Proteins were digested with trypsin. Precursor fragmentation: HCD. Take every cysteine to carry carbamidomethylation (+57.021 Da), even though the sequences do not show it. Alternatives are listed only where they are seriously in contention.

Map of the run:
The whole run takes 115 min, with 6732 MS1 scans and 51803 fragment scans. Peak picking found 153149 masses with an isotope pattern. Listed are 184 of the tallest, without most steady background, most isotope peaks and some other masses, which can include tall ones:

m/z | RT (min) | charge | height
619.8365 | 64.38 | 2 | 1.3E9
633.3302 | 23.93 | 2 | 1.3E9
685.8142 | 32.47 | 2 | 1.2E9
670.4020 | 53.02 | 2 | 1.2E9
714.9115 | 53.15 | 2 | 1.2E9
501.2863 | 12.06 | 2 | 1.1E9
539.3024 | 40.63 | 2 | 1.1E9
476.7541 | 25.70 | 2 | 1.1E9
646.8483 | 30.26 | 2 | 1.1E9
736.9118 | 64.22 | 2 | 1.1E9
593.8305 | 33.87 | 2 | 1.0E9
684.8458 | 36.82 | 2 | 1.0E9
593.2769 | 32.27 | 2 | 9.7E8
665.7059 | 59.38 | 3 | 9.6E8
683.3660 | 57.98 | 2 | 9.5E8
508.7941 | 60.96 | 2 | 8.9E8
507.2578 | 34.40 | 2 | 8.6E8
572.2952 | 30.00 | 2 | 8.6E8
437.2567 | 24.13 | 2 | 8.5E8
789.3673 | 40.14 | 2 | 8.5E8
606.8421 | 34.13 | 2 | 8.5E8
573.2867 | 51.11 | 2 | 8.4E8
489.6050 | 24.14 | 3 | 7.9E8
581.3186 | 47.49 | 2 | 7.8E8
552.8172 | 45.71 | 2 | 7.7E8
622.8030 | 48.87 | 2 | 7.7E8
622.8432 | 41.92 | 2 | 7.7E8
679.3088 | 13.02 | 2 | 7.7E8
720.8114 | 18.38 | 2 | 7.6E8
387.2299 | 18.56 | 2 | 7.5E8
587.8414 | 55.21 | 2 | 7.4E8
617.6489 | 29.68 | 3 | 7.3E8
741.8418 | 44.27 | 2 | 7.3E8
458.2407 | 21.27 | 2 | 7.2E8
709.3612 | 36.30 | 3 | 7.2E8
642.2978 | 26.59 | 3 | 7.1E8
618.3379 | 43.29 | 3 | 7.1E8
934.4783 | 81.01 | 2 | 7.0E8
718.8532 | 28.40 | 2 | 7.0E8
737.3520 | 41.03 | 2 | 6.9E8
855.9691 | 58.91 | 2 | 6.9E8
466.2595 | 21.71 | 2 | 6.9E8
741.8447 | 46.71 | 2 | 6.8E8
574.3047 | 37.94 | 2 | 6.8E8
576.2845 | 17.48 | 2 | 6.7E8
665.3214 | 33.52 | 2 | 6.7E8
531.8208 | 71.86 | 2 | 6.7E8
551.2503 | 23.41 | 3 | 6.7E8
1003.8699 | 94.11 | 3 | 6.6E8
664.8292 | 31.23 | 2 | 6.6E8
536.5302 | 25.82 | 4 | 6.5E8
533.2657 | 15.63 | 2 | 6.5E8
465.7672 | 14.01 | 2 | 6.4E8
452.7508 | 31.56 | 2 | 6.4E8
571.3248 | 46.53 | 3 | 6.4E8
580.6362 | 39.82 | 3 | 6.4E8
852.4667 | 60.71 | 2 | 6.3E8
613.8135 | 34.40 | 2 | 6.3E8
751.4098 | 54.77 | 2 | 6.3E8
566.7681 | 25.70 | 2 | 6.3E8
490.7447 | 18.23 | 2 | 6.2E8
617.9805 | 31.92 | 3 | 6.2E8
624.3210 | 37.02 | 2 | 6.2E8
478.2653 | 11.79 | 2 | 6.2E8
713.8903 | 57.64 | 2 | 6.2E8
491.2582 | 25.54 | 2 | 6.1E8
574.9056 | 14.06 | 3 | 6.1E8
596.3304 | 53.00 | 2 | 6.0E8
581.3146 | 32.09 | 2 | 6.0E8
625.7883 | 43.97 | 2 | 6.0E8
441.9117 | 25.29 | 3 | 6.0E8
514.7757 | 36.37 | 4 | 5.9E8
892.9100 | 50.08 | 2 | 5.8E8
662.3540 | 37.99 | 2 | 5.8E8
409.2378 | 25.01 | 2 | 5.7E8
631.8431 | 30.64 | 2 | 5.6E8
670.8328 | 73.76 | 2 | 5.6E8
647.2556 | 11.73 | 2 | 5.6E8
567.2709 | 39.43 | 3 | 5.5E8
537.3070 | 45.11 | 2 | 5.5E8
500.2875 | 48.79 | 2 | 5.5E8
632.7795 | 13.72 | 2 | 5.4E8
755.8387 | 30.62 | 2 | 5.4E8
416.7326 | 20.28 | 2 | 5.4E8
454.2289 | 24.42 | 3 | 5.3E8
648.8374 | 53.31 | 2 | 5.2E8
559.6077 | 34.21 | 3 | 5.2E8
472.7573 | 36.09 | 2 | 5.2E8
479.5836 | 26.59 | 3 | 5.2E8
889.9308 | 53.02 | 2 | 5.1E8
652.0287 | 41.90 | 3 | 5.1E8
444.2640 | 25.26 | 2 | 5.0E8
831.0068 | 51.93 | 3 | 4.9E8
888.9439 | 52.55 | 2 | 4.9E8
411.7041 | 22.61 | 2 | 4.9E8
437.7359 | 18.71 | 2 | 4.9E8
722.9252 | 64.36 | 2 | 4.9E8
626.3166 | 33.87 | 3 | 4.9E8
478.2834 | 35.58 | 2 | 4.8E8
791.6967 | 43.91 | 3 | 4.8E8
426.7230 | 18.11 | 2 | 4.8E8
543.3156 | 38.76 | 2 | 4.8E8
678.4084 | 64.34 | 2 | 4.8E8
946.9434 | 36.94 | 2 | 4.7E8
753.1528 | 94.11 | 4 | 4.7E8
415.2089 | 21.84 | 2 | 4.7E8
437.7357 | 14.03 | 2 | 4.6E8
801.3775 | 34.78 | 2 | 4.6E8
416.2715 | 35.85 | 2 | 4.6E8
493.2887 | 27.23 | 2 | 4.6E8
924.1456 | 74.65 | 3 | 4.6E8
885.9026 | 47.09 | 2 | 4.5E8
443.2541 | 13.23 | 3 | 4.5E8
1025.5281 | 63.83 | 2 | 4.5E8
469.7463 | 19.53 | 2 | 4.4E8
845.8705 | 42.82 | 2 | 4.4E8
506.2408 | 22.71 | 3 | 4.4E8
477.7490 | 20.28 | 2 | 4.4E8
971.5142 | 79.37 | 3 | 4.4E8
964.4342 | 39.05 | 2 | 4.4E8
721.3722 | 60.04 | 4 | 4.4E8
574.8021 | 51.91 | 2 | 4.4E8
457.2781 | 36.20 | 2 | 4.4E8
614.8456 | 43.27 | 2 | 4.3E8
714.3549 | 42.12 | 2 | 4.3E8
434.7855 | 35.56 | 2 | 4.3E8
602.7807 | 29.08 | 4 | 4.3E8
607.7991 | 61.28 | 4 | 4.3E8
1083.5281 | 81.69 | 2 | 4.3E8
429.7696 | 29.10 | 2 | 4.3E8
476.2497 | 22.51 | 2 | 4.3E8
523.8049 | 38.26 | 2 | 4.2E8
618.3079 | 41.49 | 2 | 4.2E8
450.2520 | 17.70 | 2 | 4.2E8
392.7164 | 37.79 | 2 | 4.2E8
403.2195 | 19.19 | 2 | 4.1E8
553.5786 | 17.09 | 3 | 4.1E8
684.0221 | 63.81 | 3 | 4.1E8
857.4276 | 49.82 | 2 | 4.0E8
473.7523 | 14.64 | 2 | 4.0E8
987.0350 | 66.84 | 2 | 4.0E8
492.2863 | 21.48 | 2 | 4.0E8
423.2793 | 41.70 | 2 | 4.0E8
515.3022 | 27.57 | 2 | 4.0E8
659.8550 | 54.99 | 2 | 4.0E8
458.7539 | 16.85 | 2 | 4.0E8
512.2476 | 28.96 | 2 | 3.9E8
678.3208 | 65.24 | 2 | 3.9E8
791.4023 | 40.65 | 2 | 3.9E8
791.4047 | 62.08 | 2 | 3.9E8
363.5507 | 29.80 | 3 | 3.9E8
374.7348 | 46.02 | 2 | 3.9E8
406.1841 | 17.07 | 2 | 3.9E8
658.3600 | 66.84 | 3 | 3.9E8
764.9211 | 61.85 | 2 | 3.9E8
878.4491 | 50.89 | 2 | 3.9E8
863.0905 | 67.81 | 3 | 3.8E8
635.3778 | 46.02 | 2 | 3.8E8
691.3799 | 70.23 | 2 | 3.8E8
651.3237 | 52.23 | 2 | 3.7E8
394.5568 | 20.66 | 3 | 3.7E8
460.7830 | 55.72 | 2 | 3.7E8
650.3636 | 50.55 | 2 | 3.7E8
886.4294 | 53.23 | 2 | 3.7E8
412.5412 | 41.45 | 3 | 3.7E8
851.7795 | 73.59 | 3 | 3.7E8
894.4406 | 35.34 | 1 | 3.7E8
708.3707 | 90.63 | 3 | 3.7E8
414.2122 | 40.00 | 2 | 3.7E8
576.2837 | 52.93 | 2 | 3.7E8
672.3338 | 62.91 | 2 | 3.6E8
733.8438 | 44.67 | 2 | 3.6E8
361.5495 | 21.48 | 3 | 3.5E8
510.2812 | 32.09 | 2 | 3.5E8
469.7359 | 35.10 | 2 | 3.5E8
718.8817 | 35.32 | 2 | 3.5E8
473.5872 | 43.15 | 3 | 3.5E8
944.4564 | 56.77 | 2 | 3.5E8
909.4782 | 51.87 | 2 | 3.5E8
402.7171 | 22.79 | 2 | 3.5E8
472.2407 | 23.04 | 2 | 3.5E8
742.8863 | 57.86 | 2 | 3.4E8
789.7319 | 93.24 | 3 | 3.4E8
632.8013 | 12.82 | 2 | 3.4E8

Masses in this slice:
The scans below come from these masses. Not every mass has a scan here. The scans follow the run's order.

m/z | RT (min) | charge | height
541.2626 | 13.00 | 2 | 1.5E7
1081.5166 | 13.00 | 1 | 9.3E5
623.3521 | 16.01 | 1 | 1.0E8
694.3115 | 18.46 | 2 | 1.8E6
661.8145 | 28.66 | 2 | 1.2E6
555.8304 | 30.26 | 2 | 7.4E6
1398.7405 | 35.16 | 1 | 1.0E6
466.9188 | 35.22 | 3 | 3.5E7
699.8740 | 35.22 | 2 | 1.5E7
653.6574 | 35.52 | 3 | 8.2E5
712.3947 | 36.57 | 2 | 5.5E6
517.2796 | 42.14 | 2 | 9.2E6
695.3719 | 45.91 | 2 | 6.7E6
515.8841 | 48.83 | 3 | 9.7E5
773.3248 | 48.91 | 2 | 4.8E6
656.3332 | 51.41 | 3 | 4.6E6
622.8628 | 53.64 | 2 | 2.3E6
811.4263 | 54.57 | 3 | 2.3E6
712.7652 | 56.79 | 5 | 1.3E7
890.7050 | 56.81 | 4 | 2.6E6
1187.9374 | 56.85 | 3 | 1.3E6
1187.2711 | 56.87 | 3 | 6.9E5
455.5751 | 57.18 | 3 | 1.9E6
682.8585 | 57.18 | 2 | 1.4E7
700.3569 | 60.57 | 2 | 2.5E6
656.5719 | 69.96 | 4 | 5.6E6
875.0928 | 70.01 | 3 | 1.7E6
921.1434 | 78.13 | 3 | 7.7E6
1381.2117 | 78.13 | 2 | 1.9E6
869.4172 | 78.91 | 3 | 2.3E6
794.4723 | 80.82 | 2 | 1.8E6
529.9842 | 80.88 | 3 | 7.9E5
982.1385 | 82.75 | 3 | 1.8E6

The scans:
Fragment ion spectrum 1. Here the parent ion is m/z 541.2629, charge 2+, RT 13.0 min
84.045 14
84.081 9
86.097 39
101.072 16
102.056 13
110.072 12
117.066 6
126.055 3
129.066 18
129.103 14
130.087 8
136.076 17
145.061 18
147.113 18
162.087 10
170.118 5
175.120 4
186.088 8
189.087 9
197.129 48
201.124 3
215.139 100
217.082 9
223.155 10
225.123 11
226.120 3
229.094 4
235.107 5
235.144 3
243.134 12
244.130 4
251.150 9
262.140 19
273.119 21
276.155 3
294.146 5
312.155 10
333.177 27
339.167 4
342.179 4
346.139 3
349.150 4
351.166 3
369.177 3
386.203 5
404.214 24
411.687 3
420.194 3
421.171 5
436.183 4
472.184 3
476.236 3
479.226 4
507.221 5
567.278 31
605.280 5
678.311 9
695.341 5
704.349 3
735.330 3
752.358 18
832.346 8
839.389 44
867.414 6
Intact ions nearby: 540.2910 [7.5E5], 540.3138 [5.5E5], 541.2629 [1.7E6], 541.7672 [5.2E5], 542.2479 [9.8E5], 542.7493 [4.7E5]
Fragment ions:
y1 +K	147.11
y2 +D	262.14
y3 +A	333.18
y4 +A	404.21
y5 +Y	567.28
y6 +Q	695.34
y7 +G	752.36
y8 +S	839.39
y8^2	420.19
b2 +EI	243.13
b6	678.31
y1-18	129.10
y1-17	130.09
y2-18	244.13
y4-18	386.20
y6-18^2	339.17
y7-17	735.33
y8-17^2	411.69
b2-18	225.12
b3-18	312.16
b4-18	369.18
a1	102.06
a2	215.14
int(SG-28)	117.07
int(SG)	145.06
int(GQ)	186.09
int(IS)	201.12
int(YA)	235.11
int(SGQ)	273.12
int(GQY)	349.15
int(YAAD)	421.17
int(SGQY)	436.18
immonium E-18	84.05
immonium K-17	84.08
immonium L/I	86.10
immonium Q	101.07
immonium Y	136.08
Candidates: {"EISGQYAADK": "99%"}

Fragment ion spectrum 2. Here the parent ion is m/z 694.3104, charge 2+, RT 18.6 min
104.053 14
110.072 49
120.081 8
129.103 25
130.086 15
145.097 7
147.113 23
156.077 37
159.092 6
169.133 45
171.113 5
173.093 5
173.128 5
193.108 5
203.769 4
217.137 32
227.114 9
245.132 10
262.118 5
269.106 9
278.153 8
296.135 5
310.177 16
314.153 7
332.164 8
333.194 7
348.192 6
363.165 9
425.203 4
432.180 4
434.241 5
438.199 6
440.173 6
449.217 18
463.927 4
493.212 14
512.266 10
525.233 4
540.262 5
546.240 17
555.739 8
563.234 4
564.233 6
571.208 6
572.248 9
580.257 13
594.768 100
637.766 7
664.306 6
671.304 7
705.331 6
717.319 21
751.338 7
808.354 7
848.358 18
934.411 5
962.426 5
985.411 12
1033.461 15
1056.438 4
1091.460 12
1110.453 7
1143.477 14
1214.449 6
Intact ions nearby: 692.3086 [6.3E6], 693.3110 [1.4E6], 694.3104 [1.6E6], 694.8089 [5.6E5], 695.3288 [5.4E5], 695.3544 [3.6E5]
Fragment ions:
y1 +K	147.11
y2 +M	278.15
y4 +GN	449.22
y5 +M	580.26
y6 +H	717.32
y7 +M	848.36
y8 +H	985.41
y8^2	493.21
y9 +A	1056.44
y10 +S	1143.48
y10^2	572.25
y11^2 +M	637.77
b2 +LM	245.13
b3 +S	332.16
b5 +AH	540.26
b6 +M	671.30
b7 +H	808.35
b10 +MGN	1110.45
b10^2	555.74
y1-18	129.10
y1-17	130.09
y5-17	563.23
b3-18	314.15
a2	217.14
a5	512.27
int(HM)	269.11
int(SAH)	296.14
int(HMGN)	440.17
immonium M	104.05
immonium H	110.07
Candidates: {"LMSAHMHMGNMK": "99%"}

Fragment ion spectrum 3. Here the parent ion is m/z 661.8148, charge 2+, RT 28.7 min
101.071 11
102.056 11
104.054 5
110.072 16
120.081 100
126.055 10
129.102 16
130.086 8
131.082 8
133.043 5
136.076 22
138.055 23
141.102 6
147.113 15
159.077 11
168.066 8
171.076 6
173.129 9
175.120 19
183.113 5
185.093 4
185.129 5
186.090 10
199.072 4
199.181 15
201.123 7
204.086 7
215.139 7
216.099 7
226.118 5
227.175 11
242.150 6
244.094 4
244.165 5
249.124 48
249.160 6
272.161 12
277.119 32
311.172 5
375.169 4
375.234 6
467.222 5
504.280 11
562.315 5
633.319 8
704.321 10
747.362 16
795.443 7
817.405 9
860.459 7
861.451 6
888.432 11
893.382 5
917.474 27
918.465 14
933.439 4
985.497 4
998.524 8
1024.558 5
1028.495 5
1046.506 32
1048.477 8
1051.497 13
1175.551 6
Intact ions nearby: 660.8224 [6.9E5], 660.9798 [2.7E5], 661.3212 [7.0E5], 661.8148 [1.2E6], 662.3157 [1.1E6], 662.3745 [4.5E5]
Fragment ions:
y1 +R	175.12
y3 +TV	375.23
y4 +E	504.28
y5 +E	633.32
y6 +N	747.36
y7 +L	860.46
y8 +G	917.47
y9 +E	1046.51
y10 +E	1175.55
b2 +FE	277.12
y9-18	1028.50
a2	249.12
int(TV-28)	173.13
int(TV-18)	183.11
int(TV)	201.12
int(NE-28)	216.10
int(NE)	244.09
immonium E	102.06
immonium F	120.08
Candidates: {"FEEGLNEETVR": "99%"}

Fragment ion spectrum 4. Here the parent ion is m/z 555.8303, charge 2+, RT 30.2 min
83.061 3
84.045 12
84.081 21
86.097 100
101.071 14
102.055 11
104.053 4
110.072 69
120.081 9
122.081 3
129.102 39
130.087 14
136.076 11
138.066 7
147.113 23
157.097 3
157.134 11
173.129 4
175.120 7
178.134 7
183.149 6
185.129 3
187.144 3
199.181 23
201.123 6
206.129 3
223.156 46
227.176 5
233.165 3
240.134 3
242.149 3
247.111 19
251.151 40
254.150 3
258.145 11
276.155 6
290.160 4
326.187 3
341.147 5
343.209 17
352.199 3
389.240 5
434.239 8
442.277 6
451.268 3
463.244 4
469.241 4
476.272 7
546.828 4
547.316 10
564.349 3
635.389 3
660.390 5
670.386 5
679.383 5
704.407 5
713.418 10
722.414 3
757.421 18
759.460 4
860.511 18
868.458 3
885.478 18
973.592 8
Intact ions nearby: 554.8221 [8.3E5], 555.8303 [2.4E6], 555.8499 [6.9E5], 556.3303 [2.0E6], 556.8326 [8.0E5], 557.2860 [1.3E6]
Fragment ions:
y1 +K	147.11
y2 +E	276.16
y3 +L	389.24
y4 +S	476.27
y5 +A	547.32
y6 +I	660.39
y7 +V	759.46
y8 +T	860.51
y9 +L	973.59
b2 +HL	251.15
b3 +T	352.20
b4 +V	451.27
b5 +I	564.35
b6 +A	635.39
b7 +S	722.41
y1-18	129.10
y1-17	130.09
y2-18	258.15
b7-18	704.41
a2	223.16
p-18^2	546.83
int(IA-28)	157.13
int(TV-28)	173.13
int(IA)	185.13
int(TV)	201.12
immonium E-18	84.05
immonium K-17	84.08
immonium L/I	86.10
immonium E	102.06
immonium H	110.07
Candidates: {"HLTVIASLEK": "99%"}

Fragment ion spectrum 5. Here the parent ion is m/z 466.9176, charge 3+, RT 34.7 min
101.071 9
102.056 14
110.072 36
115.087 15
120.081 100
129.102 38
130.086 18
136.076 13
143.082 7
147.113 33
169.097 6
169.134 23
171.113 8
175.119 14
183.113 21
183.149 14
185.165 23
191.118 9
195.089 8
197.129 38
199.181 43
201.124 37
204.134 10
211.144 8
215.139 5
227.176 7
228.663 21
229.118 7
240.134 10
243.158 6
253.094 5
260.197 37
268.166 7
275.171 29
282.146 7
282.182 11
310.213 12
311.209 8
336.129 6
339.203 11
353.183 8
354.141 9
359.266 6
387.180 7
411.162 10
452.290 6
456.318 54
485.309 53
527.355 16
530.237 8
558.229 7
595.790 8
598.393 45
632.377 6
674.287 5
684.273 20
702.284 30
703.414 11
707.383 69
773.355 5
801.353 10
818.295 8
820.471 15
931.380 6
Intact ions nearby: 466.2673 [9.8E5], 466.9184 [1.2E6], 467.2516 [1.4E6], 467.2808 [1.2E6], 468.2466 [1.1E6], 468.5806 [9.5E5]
Fragment ions:
y1 +K	147.11
y2 +L	260.20
y3 +V	359.27
y4 +P	456.32
y4^2	228.66
y5 +A	527.36
y6 +A	598.39
b3 +TDH	354.14
b4 +G	411.16
b5 +F	558.23
b7 +SG	702.28
b8 +V	801.35
y1-18	129.10
y1-17	130.09
b3-18	336.13
b7-18	684.27
a5	530.24
a7	674.29
a8	773.36
int(AAP)	240.13
int(APV)	268.17
int(PVL)	310.21
int(VAAP)	339.20
immonium H	110.07
immonium F	120.08
Candidates: {"TDHGFSGVAAPVLK": "99%"}

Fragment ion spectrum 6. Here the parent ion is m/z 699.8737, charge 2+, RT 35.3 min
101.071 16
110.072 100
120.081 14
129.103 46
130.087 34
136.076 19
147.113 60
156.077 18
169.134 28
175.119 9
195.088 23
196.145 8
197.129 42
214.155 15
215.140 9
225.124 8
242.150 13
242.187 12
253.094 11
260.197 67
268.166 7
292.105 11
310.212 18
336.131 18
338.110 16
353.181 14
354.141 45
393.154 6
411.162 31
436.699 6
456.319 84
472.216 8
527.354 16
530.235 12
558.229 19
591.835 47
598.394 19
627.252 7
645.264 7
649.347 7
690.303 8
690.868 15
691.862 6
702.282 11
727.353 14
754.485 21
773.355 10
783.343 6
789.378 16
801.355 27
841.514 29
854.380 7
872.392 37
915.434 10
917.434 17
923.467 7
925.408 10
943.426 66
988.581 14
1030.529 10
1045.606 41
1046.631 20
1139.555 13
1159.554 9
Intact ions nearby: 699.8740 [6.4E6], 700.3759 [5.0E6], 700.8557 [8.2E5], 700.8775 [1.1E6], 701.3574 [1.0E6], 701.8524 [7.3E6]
Same neutral mass as scan 5, at another charge. The peaks in common include scan 5's b5, b7, b8, y1, y2, y4, y5 and y6.
Fragment ions:
y1 +K	147.11
y2 +L	260.20
y4 +PV	456.32
y5 +A	527.35
y6 +A	598.39
y8 +GV	754.49
y9 +S	841.51
y10 +F	988.58
y11 +G	1045.61
y12^2 +H	591.84
y13^2 +D	649.35
b3 +TDH	354.14
b4 +G	411.16
b5 +F	558.23
b6 +S	645.26
b7 +G	702.28
b8 +V	801.36
b9 +A	872.39
b9^2	436.70
b10 +A	943.43
b10^2	472.22
b12 +PV	1139.56
y1-18	129.10
y1-17	130.09
y2-18	242.19
b3-18	336.13
b4-18	393.15
b6-18	627.25
b8-18	783.34
b9-18	854.38
b10-18	925.41
a5	530.24
a8	773.36
a10	915.43
p-18^2	690.87
int(PV-28)	169.13
int(HG)	195.09
int(PV)	197.13
int(VAA)	242.15
int(DH)	253.09
int(APV)	268.17
int(PVL)	310.21
immonium H	110.07
immonium F	120.08
Candidates: {"TDHGFSGVAAPVLK": "99%"}

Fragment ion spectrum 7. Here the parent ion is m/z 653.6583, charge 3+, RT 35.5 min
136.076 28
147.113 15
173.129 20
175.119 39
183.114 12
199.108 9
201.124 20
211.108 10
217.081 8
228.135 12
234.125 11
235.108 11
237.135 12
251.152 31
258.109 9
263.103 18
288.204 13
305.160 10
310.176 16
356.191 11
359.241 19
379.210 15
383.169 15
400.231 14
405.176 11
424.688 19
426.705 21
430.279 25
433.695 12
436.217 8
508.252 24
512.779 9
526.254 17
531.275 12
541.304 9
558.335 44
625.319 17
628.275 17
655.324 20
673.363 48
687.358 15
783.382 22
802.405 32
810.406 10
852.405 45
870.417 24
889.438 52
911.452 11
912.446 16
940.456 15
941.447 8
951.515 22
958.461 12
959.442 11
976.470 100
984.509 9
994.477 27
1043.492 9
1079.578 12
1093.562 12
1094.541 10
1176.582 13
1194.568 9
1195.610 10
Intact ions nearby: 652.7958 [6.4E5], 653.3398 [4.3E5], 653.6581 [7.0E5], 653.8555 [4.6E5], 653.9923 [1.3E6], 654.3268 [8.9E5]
Fragment ions:
y1 +R	175.12
y2 +L	288.20
y3 +A	359.24
y4 +A	430.28
y5 +Q	558.34
y6 +D	673.36
y7 +E	802.41
y8 +S	889.44
y9 +S	976.47
y11 +SL	1176.58
b2 +LH	251.15
b3 +Q	379.21
b4 +E	508.25
b5 +F	655.32
b6 +Q	783.38
b7 +S	870.42
y5-17	541.30
y8-18^2	436.22
y9-18	958.46
y9-17	959.44
b7-18	852.41
b7-18^2	426.71
int(SL-28)	173.13
int(SL-18)	183.11
int(SL)	201.12
int(SE)	217.08
int(QE)	258.11
int(QEF)	405.18
Candidates: {"LHQEFQSLSSEDQAALR": "99%"}

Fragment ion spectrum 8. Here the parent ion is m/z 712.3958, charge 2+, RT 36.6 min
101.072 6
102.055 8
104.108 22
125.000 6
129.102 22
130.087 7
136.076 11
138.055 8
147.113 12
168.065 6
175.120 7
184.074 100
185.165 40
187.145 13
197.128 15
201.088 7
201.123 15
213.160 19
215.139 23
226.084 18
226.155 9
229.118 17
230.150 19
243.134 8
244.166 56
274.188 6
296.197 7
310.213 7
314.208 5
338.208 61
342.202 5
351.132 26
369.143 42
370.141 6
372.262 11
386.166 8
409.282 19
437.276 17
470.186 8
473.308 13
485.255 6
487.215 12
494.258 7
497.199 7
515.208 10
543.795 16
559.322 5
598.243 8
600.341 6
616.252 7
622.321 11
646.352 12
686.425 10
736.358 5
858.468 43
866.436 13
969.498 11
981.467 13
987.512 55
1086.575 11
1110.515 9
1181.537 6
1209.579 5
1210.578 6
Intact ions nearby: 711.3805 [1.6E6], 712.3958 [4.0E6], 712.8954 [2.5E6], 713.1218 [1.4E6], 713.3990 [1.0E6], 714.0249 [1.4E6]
Fragment ions:
y1 +K	147.11
y2 +P	244.17
y3 +K	372.26
y4 +T	473.31
y6 +NV	686.43
y8 +GD	858.47
y9 +E	987.51
y9^2	494.26
y10 +V	1086.58
y10^2	543.80
y11^2 +L	600.34
b3 +(-17.03)-QIL	338.21
b4 +V	437.28
y1-18	129.10
y1-17	130.09
y2-18	226.16
y9-18	969.50
y9-18^2	485.26
a2	197.13
a3	310.21
a4	409.28
int(LVE)	342.20
int(GDNV)	386.17
immonium Q	101.07
immonium E	102.06
Candidates: {"(-17.03)-QILVEGDNVTKPK": "99%"}

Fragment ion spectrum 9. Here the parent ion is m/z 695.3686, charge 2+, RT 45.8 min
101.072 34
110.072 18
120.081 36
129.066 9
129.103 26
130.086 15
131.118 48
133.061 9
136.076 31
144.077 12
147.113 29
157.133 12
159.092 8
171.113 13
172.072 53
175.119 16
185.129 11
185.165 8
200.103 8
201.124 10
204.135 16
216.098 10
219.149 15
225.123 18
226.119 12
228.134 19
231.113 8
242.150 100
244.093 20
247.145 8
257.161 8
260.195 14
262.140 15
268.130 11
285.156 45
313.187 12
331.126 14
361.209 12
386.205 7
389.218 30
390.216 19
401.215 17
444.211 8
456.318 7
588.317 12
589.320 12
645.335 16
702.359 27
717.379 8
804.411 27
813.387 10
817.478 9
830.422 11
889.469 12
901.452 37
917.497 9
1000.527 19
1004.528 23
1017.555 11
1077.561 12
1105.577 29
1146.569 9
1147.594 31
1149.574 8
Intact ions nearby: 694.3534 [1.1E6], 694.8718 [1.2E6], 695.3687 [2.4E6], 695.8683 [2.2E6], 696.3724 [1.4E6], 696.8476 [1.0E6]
Fragment ions:
y1 +K	147.11
y2 +D	262.14
y3 +V	361.21
y5 +DI	589.32
y6 +Q	717.38
y7 +S	804.41
y8 +I	917.50
y9 +S	1004.53
y10 +T	1105.58
b2 +NG	172.07
b3 +L	285.16
b4 +T	386.21
y1-18	129.10
y1-17	130.09
b3-17	268.13
a2	144.08
a3	257.16
int(SQD)	331.13
int(ISQD)	444.21
immonium Q	101.07
Candidates: {"NGLTSISQDIVDK": "99%"}

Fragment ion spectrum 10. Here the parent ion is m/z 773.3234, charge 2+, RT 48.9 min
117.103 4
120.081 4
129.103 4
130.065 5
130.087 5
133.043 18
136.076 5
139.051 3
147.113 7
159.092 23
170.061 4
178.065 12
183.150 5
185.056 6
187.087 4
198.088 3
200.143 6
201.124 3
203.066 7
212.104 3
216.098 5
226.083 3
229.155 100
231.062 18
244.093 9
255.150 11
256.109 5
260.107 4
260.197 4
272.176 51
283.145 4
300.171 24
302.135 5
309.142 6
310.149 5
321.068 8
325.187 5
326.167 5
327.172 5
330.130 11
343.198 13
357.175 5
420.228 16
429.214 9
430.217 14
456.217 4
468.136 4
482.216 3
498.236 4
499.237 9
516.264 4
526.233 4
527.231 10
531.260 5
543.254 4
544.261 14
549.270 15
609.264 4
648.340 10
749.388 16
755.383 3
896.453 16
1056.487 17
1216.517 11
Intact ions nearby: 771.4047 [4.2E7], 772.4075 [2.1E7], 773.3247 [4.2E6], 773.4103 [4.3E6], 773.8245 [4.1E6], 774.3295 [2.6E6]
Fragment ions:
y1 +K	147.11
y2 +L	260.20
y3 +C	420.23
y4 +E	549.27
y5 +V	648.34
y6 +T	749.39
y7 +F	896.45
y8 +C	1056.49
y9 +C	1216.52
b2 +DD	231.06
b3 +V	330.13
y1-18	129.10
y1-17	130.09
y4-18	531.26
a2	203.07
a3	302.14
int(CCF)	468.14
immonium F	120.08
immonium C(cam)	133.04
Candidates: {"DDVCCFTVECLK": "99%"}

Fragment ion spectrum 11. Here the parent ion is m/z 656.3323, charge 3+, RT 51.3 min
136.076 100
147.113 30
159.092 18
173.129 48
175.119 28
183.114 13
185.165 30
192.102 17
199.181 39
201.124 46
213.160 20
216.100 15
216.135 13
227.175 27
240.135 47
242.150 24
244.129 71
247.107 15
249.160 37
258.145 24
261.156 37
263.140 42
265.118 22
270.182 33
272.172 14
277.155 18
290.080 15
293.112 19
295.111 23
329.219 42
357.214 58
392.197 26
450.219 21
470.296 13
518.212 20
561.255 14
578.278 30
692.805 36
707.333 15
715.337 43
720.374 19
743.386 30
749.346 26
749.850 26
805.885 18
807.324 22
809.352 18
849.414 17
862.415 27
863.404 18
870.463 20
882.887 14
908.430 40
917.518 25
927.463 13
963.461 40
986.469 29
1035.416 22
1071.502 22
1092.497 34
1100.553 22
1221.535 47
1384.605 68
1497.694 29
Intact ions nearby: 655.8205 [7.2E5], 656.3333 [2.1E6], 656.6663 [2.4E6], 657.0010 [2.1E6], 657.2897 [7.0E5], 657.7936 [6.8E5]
Fragment ions:
y1 +K	147.11
y4 +STD	450.22
y5 +Q	578.28
y6 +H	715.34
y7 +F	862.42
y8 +T	963.46
y9 +E	1092.50
y10 +E	1221.54
y11 +Y	1384.61
y11^2	692.81
y12 +L	1497.69
y12^2	749.35
y13^2 +I	805.89
b2 +IS	201.12
b3 +G	258.15
b4 +V	357.21
b5 +I	470.30
y2-18	244.13
y5-17	561.26
b2-18	183.11
b3-18	240.14
a2	173.13
a4	329.22
int(VI-28)	185.17
int(IL-28)	199.18
int(VI)	213.16
int(QS)	216.10
int(IL)	227.18
int(LY-28)	249.16
int(YE-28)	265.12
int(GVI)	270.18
int(LY)	277.16
int(YE)	293.11
immonium Y	136.08
y12^2 M+1	749.85
Candidates: {"ISGVILYEETFHQSTDK": "99%"}

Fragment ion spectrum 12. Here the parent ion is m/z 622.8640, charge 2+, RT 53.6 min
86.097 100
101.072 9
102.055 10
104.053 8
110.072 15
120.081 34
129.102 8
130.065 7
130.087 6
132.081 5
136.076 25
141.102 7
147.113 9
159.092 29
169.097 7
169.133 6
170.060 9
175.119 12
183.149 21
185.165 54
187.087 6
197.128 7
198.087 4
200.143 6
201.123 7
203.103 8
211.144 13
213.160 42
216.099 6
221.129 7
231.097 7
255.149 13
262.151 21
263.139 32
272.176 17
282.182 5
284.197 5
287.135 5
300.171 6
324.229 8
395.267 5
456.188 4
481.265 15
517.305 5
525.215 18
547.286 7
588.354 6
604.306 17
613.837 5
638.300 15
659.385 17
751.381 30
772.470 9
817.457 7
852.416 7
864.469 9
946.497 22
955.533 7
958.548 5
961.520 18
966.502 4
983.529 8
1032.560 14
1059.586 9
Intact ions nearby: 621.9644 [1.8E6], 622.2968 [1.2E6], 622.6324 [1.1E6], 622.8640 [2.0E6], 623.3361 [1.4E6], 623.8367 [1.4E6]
Fragment ions:
y1 +K	147.11
y4 +CSM	525.22
y5 +I	638.30
y6 +L	751.38
y7 +I	864.47
y8 +P	961.52
y8^2	481.27
y9 +A	1032.56
b2 +VI	213.16
b3 +A	284.20
y1-18	129.10
y1-17	130.09
a2	185.17
int(IAP)	282.18
int(PIL)	324.23
int(IAPI)	395.27
immonium L/I	86.10
immonium M	104.05
Candidates: {"VIAPILICSMK": "90%"}
Apparently also in the isolation window: WLETRPVTPF (2+, m/z 623.34): y2 263.14, b2 300.17, y7 817.46, y8 946.50, b8 983.53, y9 1059.59

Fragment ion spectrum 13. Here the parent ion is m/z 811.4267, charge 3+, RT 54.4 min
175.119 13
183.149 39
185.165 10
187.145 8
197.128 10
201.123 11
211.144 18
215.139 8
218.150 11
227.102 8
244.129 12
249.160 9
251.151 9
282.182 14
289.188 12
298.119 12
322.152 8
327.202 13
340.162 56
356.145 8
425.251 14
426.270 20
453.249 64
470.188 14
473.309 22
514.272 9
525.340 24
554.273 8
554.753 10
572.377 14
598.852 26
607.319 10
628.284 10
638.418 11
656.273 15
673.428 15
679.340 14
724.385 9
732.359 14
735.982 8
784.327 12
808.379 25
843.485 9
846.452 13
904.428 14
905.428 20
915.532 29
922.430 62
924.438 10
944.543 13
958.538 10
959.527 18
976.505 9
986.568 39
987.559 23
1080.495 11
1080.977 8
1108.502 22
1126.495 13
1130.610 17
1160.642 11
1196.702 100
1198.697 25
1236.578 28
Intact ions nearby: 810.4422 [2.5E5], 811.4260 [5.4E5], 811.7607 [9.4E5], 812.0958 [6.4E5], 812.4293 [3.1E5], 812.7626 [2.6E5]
Fragment ions:
y2 +AK	218.15
y3 +A	289.19
y5 +LA	473.31
y6 +V	572.38
y7 +T	673.43
y9 +NQ	915.53
y10 +A	986.57
y12 +PL	1196.70
y12^2	598.85
b3 +TTH	340.16
b4 +L	453.25
b6 +PE	679.34
b7 +E	808.38
b8 +N	922.43
b9 +W	1108.50
b9^2	554.75
b10 +Q	1236.58
y2-17	201.12
b3-18	322.15
b8-18	904.43
a4	425.25
int(LP-28)	183.15
int(LP)	211.14
int(PE)	227.10
int(HL)	251.15
int(PLA)	282.18
int(LAAA)	327.20
int(PEE)	356.15
int(PEEN)	470.19
int(PEENW)	656.27
int(PEENWQ)	784.33
Candidates: {"TTHLPEENWQPLANQTVLAAAK": "99%"}

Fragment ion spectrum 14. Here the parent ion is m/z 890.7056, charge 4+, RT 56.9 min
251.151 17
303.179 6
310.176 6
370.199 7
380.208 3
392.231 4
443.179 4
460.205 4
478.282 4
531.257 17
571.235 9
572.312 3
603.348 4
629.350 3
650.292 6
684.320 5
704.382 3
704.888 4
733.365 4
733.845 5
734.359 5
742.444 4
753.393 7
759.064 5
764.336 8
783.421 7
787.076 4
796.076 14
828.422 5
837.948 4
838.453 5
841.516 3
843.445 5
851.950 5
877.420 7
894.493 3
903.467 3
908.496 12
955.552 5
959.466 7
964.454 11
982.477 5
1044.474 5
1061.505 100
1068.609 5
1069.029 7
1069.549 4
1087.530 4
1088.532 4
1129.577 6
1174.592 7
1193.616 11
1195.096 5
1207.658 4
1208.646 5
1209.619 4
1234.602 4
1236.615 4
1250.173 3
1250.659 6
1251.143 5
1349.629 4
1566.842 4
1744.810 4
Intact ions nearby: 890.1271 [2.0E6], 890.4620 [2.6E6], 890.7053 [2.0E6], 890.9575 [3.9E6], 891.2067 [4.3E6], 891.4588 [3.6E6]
Fragment ions:
y2 +QR	303.18
y5 +SME	650.29
y6 +N	764.34
y7 +L	877.42
y8 +S	964.45
y9 +P	1061.51
y9^2	531.26
y10 +I	1174.59
y15	1744.81
b2 +HI	251.15
b5 +HLQ	629.35
b6 +L	742.44
b7 +V	841.52
b8 +N	955.55
b8^2	478.28
b10^2 +IH	603.35
b12^2 +MA	704.38
b14^2 +AS	783.42
b15^2 +H	851.95
b16^2 +L	908.50
b20^2	1129.58
b20^3	753.39
b21^2 +Q	1193.62
b21^3	796.08
b22^2 +I	1250.17
y9-17	1044.47
b3-18	370.20
b15-17^2	843.45
int(PESE)	443.18
int(PESEQ)	571.24
int(PESEQI)	684.32
b12^2 M+1	704.89
Candidates: {"HIHLQLVNIHMAASHLPESEQIPSLNSMEQR": "99%"}
Apparently also in the isolation window: LLATQAHLGSTNLNFQMQQYVYK (3+, m/z 890.13): y2 310.18, y4 572.31, y6 828.42, y7 959.47, y8 1087.53, y9 1234.60

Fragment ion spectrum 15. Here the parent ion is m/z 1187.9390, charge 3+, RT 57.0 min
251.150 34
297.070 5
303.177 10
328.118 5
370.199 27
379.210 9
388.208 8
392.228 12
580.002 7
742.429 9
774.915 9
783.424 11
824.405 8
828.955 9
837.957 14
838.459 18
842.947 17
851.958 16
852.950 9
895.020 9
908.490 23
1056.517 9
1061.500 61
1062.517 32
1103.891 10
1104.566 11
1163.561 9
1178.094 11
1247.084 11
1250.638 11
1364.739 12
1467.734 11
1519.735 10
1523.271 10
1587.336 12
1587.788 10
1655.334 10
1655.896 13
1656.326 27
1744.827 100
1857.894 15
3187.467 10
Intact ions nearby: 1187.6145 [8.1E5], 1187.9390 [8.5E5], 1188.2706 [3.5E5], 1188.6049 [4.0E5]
Fragment ions:
y2 +QR	303.18
y9	1061.50
y15	1744.83
y16 +L	1857.89
y29^2	1655.33
y29^3	1103.89
b2 +HI	251.15
b3 +H	388.21
b6 +LQL	742.43
b14^2	783.42
b15^2 +H	851.96
b16^2 +L	908.49
b3-18	370.20
b14-17^2	774.92
b15-18^2	842.95
int(HLQ)	379.21
Candidates: {"HIHLQLVNIHMAASHLPESEQIPSLNSMEQR with an M+2 precursor": "90%"}

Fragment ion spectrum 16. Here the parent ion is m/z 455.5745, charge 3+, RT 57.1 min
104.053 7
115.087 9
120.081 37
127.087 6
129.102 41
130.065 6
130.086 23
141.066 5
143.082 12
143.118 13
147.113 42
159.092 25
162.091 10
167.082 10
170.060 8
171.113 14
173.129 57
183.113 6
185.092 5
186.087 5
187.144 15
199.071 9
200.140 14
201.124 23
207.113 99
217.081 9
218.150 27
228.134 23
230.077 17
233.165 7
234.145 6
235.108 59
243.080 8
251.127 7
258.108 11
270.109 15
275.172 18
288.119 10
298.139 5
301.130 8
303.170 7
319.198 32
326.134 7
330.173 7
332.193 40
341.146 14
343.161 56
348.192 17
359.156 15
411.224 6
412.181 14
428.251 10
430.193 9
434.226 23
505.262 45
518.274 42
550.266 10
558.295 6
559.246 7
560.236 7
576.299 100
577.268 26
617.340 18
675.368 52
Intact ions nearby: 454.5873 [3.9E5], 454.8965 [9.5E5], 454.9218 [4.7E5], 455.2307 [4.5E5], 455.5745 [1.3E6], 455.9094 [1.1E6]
Fragment ions:
y1 +K	147.11
y2 +A	218.15
y3 +T	319.20
y4 +D	434.23
y5 +A	505.26
y6 +A	576.30
y7 +V	675.37
b2 +SF	235.11
b3 +I	348.19
b5 +ND	577.27
y1-18	129.10
y1-17	130.09
y2-18	200.14
y2-17	201.12
b5-18	559.25
b5-17	560.24
a2	207.11
int(AA-28)	115.09
int(AA)	143.08
int(VA-28)	143.12
int(VA)	171.11
int(DT-18)	199.07
int(DT)	217.08
int(IN)	228.13
int(ND)	230.08
int(AAD)	258.11
int(ADT-18)	270.11
int(ADT)	288.12
int(IND)	343.16
int(AADT)	359.16
immonium F	120.08
Candidates: {"SFINDIVAADTAK": "99%"}
Apparently also in the isolation window: SIEMDGLVWGGAK (3+, m/z 454.90): y3 275.17, y4 332.19, y5 518.27, y6 617.34

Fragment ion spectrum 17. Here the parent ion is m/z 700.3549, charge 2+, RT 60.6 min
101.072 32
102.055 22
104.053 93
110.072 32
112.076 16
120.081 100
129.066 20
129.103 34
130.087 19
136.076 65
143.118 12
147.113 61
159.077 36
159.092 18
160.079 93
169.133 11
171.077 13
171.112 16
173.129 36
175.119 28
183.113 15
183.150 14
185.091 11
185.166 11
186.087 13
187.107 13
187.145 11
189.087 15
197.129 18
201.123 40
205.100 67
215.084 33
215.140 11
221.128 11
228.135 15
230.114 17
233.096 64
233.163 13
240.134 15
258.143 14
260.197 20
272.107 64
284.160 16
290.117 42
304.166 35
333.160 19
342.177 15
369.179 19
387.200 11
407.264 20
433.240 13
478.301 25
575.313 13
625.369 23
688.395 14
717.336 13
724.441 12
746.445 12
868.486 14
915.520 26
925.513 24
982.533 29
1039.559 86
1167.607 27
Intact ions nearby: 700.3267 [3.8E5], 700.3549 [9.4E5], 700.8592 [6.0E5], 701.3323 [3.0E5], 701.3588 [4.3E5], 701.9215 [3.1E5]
Fragment ions:
y1 +K	147.11
y2 +L	260.20
y3 +F	407.26
y4 +A	478.30
y5 +F	625.37
y6 +V	724.44
y8 +GS	868.49
y9 +G	925.51
y10 +G	982.53
y11 +G	1039.56
y13 +GA	1167.61
b2 +MT	233.10
b3 +G	290.12
y1-18	129.10
y1-17	130.09
y13-18^2	575.31
b2-18	215.08
b3-18	272.11
a2	205.10
int(GA-28)	101.07
int(GA)	129.07
int(TG)	159.08
int(GAG)	186.09
int(SV)	187.11
int(TGA)	230.11
immonium M	104.05
immonium F	120.08
Candidates: {"MTGAGGGGSVFAFLK": "99%"}

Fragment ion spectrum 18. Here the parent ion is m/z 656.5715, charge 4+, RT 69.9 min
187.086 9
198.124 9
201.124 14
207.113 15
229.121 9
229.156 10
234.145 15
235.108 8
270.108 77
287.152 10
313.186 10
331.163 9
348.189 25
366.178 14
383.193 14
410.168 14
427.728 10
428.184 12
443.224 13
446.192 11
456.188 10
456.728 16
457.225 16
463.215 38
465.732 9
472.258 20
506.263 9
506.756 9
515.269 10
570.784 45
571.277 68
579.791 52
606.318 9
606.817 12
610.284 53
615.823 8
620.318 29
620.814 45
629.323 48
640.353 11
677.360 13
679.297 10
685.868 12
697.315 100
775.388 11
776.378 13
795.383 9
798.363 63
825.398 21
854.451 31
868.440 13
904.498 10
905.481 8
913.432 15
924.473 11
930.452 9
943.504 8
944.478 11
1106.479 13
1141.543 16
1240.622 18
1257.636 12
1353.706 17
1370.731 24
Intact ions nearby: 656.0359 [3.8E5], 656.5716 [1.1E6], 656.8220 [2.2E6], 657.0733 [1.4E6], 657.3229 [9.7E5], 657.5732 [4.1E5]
Fragment ions:
y2 +SK	234.15
y3 +N	348.19
y4 +D	463.22
y5 +F	610.28
y6 +S	697.32
y7 +T	798.36
b7	930.45
b7^2	465.73
b8^2 +V	515.27
b9^2 +E	579.79
b10 +V	1257.64
b10^2	629.32
b11 +L	1370.73
b11^2	685.87
y3-17	331.16
y4-17	446.19
y6-18	679.30
b6-18	775.39
b6-17	776.38
b7-17	913.43
b7-18^2	456.73
b7-17^2	457.23
b8-18^2	506.26
b8-17^2	506.76
b9-17	1141.54
b9-18^2	570.78
b9-17^2	571.28
b10-17	1240.62
b10-18^2	620.32
b10-17^2	620.81
b11-17	1353.71
b11-17^2	677.36
a2	287.15
int(LD-28)	201.12
int(SF-28)	207.11
int(LD)	229.12
int(SF)	235.11
int(PGD)	270.11
int(HLD)	366.18
int(LPGD)	383.19
int(PGDW)	456.19
Candidates: {"QWLHLDHVEVLPGDWTSFDNSK": "99%"}

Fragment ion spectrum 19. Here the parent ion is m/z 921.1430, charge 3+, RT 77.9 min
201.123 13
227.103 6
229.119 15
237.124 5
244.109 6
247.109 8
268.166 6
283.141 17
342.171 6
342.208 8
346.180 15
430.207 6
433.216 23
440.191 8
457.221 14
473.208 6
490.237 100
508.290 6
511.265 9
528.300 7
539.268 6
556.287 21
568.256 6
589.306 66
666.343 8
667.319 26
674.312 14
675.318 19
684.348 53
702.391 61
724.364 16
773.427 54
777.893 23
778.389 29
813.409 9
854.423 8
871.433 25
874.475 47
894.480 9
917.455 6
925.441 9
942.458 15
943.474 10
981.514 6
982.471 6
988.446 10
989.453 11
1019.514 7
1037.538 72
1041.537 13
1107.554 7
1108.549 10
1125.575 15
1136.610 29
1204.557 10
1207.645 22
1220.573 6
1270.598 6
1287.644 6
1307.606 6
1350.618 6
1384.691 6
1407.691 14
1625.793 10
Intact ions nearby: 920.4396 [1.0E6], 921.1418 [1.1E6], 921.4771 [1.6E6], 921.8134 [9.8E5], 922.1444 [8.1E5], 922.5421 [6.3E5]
Fragment ions:
y3 +NGR	346.18
y4 +S	433.22
y5 +G	490.24
y6 +V	589.31
y7 +I	702.39
y8 +A	773.43
y9 +T	874.48
y10 +Y	1037.54
y11 +V	1136.61
y12 +A	1207.65
b2 +WG	244.11
b4 +VN	457.22
b5 +V	556.29
b6 +Q	684.35
b8 +PL	894.48
b9 +S	981.51
b11 +GS	1125.58
b14 +PAN	1407.69
b16 +FA	1625.79
y5-17	473.21
b4-17	440.19
b5-17	539.27
b6-18	666.34
b6-17	667.32
b11-18	1107.55
b11-17	1108.55
int(LS)	201.12
int(PAN)	283.14
int(PANF)	430.21
Candidates: {"WGVNVQPLSGSPANFAVYTAIVGSNGR": "99%"}

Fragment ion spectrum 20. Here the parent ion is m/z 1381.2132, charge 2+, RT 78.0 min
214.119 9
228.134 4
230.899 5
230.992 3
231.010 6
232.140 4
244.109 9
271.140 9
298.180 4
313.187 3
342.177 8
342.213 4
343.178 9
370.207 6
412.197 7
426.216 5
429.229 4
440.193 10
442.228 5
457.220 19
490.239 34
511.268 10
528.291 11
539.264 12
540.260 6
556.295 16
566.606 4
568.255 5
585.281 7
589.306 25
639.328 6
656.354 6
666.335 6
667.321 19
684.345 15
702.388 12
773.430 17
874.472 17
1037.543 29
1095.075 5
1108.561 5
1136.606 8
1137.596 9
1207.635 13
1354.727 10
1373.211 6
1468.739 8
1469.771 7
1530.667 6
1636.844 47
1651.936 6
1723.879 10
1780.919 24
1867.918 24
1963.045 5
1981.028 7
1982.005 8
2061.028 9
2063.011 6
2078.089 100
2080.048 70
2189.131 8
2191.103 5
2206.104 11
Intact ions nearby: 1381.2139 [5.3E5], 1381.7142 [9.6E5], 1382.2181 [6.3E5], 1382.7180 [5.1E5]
The same neutral mass as scan 19, at another charge and at about the same time. The peaks in common include that scan's y5, y6, y7, y8, y9, y10, y11 and y12.
Fragment ions:
y2 +GR	232.14
y5 +GSN	490.24
y6 +V	589.31
y7 +I	702.39
y8 +A	773.43
y9 +T	874.47
y10 +Y	1037.54
y11 +V	1136.61
y12 +A	1207.64
y13 +F	1354.73
y14 +N	1468.74
y16 +PA	1636.84
y17 +S	1723.88
y18 +G	1780.92
y19 +S	1867.92
y20 +L	1981.03
y21 +P	2078.09
y22 +Q	2206.10
b2 +WG	244.11
b3 +V	343.18
b4 +N	457.22
b5 +V	556.30
b6 +Q	684.35
y21-17	2061.03
y22-17	2189.13
b4-17	440.19
b5-17	539.26
b6-18	666.34
b6-17	667.32
b11-17	1108.56
a4	429.23
a5	528.29
a6	656.35
int(VN)	214.12
int(VQ)	228.13
int(GVN)	271.14
int(VNV)	313.19
int(NVQ)	342.18
int(GVNV)	370.21
int(PLSGS)	442.23
Candidates: {"WGVNVQPLSGSPANFAVYTAIVGSNGR": "99%"}

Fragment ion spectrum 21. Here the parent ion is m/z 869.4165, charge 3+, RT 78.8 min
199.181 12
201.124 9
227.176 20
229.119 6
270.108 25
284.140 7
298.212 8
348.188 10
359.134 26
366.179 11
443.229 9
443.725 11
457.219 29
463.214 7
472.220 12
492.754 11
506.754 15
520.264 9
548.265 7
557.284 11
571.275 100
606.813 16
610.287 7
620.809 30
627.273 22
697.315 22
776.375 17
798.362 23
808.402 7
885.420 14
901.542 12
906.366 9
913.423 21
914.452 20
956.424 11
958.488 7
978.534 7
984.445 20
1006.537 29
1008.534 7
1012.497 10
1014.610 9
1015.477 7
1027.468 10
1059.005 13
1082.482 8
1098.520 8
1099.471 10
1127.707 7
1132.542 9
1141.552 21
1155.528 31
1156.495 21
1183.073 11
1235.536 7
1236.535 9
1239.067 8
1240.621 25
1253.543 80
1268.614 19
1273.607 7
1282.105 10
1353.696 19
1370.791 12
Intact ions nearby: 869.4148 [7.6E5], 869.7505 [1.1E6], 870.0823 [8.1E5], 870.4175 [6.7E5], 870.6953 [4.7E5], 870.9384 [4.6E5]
Against scan 18, the neutral mass is about 17.03 Da lighter. Recurring here: that scan's y3, y4, y5, y6 and y7. Moved by the same mass, divided by the ion's charge: that scan's b7 to 913.42, b7^2 to 457.22, b8^2 to 506.75, b9^2 to 571.28, b10 to 1240.62.
Fragment ions:
y3 +NSK	348.19
y4 +D	463.21
y5 +F	610.29
y6 +S	697.32
y7 +T	798.36
y8 +W	984.45
y9 +D	1099.47
y10 +G	1156.50
y11 +P	1253.54
y11^2	627.27
y19^2	1098.52
b4	548.27
b6 +LD	776.38
b7 +H	913.42
b7^2	457.22
b8 +V	1012.50
b8^2	506.75
b9 +E	1141.55
b9^2	571.28
b10 +V	1240.62
b10^2	620.81
b11 +L	1353.70
y11-18	1235.54
y11-17	1236.54
a4	520.26
int(LD-28)	201.12
int(LD)	229.12
int(PGD)	270.11
int(GDW)	359.13
int(HLD)	366.18
Candidates: {"(-17.03)-QWLHLDHVEVLPGDWTSFDNSK": "99%"}

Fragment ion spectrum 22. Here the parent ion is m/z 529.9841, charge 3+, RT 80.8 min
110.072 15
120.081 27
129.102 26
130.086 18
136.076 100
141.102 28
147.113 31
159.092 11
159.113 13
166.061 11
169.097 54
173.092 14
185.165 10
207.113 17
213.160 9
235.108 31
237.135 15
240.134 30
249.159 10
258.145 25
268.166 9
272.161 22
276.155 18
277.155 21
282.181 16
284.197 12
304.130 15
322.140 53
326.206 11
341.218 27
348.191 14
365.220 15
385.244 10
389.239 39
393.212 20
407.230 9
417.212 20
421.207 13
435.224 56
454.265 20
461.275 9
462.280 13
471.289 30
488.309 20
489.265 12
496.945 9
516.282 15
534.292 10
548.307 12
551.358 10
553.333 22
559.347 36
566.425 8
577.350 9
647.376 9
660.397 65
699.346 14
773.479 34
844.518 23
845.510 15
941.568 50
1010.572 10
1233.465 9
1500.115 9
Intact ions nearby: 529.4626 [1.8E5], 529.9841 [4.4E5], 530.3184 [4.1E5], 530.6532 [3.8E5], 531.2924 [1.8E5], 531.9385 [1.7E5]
Fragment ions:
y1 +K	147.11
y2 +E	276.16
y3 +L	389.24
y4 +V	488.31
y5 +A	559.35
y6 +T	660.40
y7 +L	773.48
y8 +A	844.52
y9 +P	941.57
y9^2	471.29
b3 +VSA	258.15
b4 +Y	421.21
b5 +L	534.29
b6 +L	647.38
y1-18	129.10
y1-17	130.09
y9-18^2	462.28
b2-18	169.10
b3-18	240.13
b5-18	516.28
a2	159.11
a4	393.21
int(TA)	173.09
int(VL-28)	185.17
int(AY-28)	207.11
int(VL)	213.16
int(AY)	235.11
int(YL-28)	249.16
int(TAV)	272.16
int(YL)	277.16
int(LPA)	282.18
int(AVL)	284.20
int(SAY-18)	304.13
int(SAY)	322.14
int(AYL)	348.19
int(LTAV)	385.24
int(SAYL)	435.22
int(PALTA)	454.27
int(AYLL)	461.28
int(PALTAV)	553.33
immonium Y	136.08
Candidates: {"VSAYLLPALTAVLEK": "99%"}

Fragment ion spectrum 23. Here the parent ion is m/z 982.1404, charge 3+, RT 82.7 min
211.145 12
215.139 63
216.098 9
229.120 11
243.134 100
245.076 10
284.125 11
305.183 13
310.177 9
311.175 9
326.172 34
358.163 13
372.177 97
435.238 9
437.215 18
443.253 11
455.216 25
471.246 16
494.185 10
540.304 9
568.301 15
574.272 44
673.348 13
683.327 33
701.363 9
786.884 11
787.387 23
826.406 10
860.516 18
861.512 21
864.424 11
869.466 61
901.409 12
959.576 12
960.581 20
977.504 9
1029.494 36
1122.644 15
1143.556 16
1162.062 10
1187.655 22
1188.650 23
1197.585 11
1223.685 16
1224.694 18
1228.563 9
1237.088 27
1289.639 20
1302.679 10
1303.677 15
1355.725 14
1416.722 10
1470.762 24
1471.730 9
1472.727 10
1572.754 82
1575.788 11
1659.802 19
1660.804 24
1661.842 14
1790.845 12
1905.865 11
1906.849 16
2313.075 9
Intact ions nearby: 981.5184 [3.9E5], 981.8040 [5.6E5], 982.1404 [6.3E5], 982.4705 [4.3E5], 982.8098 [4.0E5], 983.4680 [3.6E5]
Fragment ions:
y3 +FDR	437.22
y4 +H	574.27
y5 +V	673.35
y7 +PV	869.47
y7^2	435.24
y8 +C	1029.49
y10 +FL	1289.64
y13 +PGE	1572.75
y13^2	786.88
y14 +S	1659.80
y15 +M	1790.85
y16 +D	1905.87
y21^2	1237.09
b2 +LE	243.13
b3 +E	372.18
b4 +V	471.25
b5 +P	568.30
y21-17^2	1228.56
a2	215.14
a4	443.25
a5	540.30
int(PI)	211.15
int(EV)	229.12
int(DE)	245.08
int(PGE)	284.13
int(EVP)	326.17
int(EEV)	358.16
int(EEVP)	455.22
int(PIDELD)	683.33
y13^2 M+1	787.39
y14 M+1	1660.80
Candidates: {"LEEVPIDELDMSPGEFLCPVVHFDR with an M+1 precursor": "99%"}

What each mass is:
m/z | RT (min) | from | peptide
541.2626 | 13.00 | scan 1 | EISGQYAADK
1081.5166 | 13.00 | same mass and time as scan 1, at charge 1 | EISGQYAADK
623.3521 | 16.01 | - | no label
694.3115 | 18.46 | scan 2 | LMSAHMHMGNMK
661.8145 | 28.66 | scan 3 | FEEGLNEETVR
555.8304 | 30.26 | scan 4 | HLTVIASLEK
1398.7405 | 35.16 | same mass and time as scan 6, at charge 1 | TDHGFSGVAAPVLK
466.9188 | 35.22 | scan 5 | TDHGFSGVAAPVLK
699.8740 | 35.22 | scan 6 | TDHGFSGVAAPVLK
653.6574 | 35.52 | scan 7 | LHQEFQSLSSEDQAALR
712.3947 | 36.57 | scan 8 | (-17.03)-QILVEGDNVTKPK
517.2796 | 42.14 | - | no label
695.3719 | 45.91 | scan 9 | NGLTSISQDIVDK
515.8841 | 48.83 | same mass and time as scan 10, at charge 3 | DDVCCFTVECLK
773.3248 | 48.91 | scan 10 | DDVCCFTVECLK
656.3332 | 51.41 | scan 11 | ISGVILYEETFHQSTDK
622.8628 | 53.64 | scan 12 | VIAPILICSMK
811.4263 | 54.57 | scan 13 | TTHLPEENWQPLANQTVLAAAK
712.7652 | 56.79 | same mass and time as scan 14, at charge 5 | HIHLQLVNIHMAASHLPESEQIPSLNSMEQR
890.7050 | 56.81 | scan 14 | HIHLQLVNIHMAASHLPESEQIPSLNSMEQR
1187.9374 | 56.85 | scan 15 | HIHLQLVNIHMAASHLPESEQIPSLNSMEQR with an M+2 precursor
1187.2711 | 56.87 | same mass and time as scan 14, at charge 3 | HIHLQLVNIHMAASHLPESEQIPSLNSMEQR
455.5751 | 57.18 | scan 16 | SFINDIVAADTAK
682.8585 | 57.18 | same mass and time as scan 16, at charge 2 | SFINDIVAADTAK
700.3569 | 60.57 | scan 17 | MTGAGGGGSVFAFLK
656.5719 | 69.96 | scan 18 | QWLHLDHVEVLPGDWTSFDNSK
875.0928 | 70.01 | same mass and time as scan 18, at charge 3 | QWLHLDHVEVLPGDWTSFDNSK
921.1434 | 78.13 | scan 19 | WGVNVQPLSGSPANFAVYTAIVGSNGR
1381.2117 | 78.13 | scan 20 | WGVNVQPLSGSPANFAVYTAIVGSNGR
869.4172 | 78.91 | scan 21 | (-17.03)-QWLHLDHVEVLPGDWTSFDNSK
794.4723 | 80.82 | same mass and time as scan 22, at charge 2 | VSAYLLPALTAVLEK
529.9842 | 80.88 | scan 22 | VSAYLLPALTAVLEK
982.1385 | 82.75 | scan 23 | LEEVPIDELDMSPGEFLCPVVHFDR with an M+1 precursor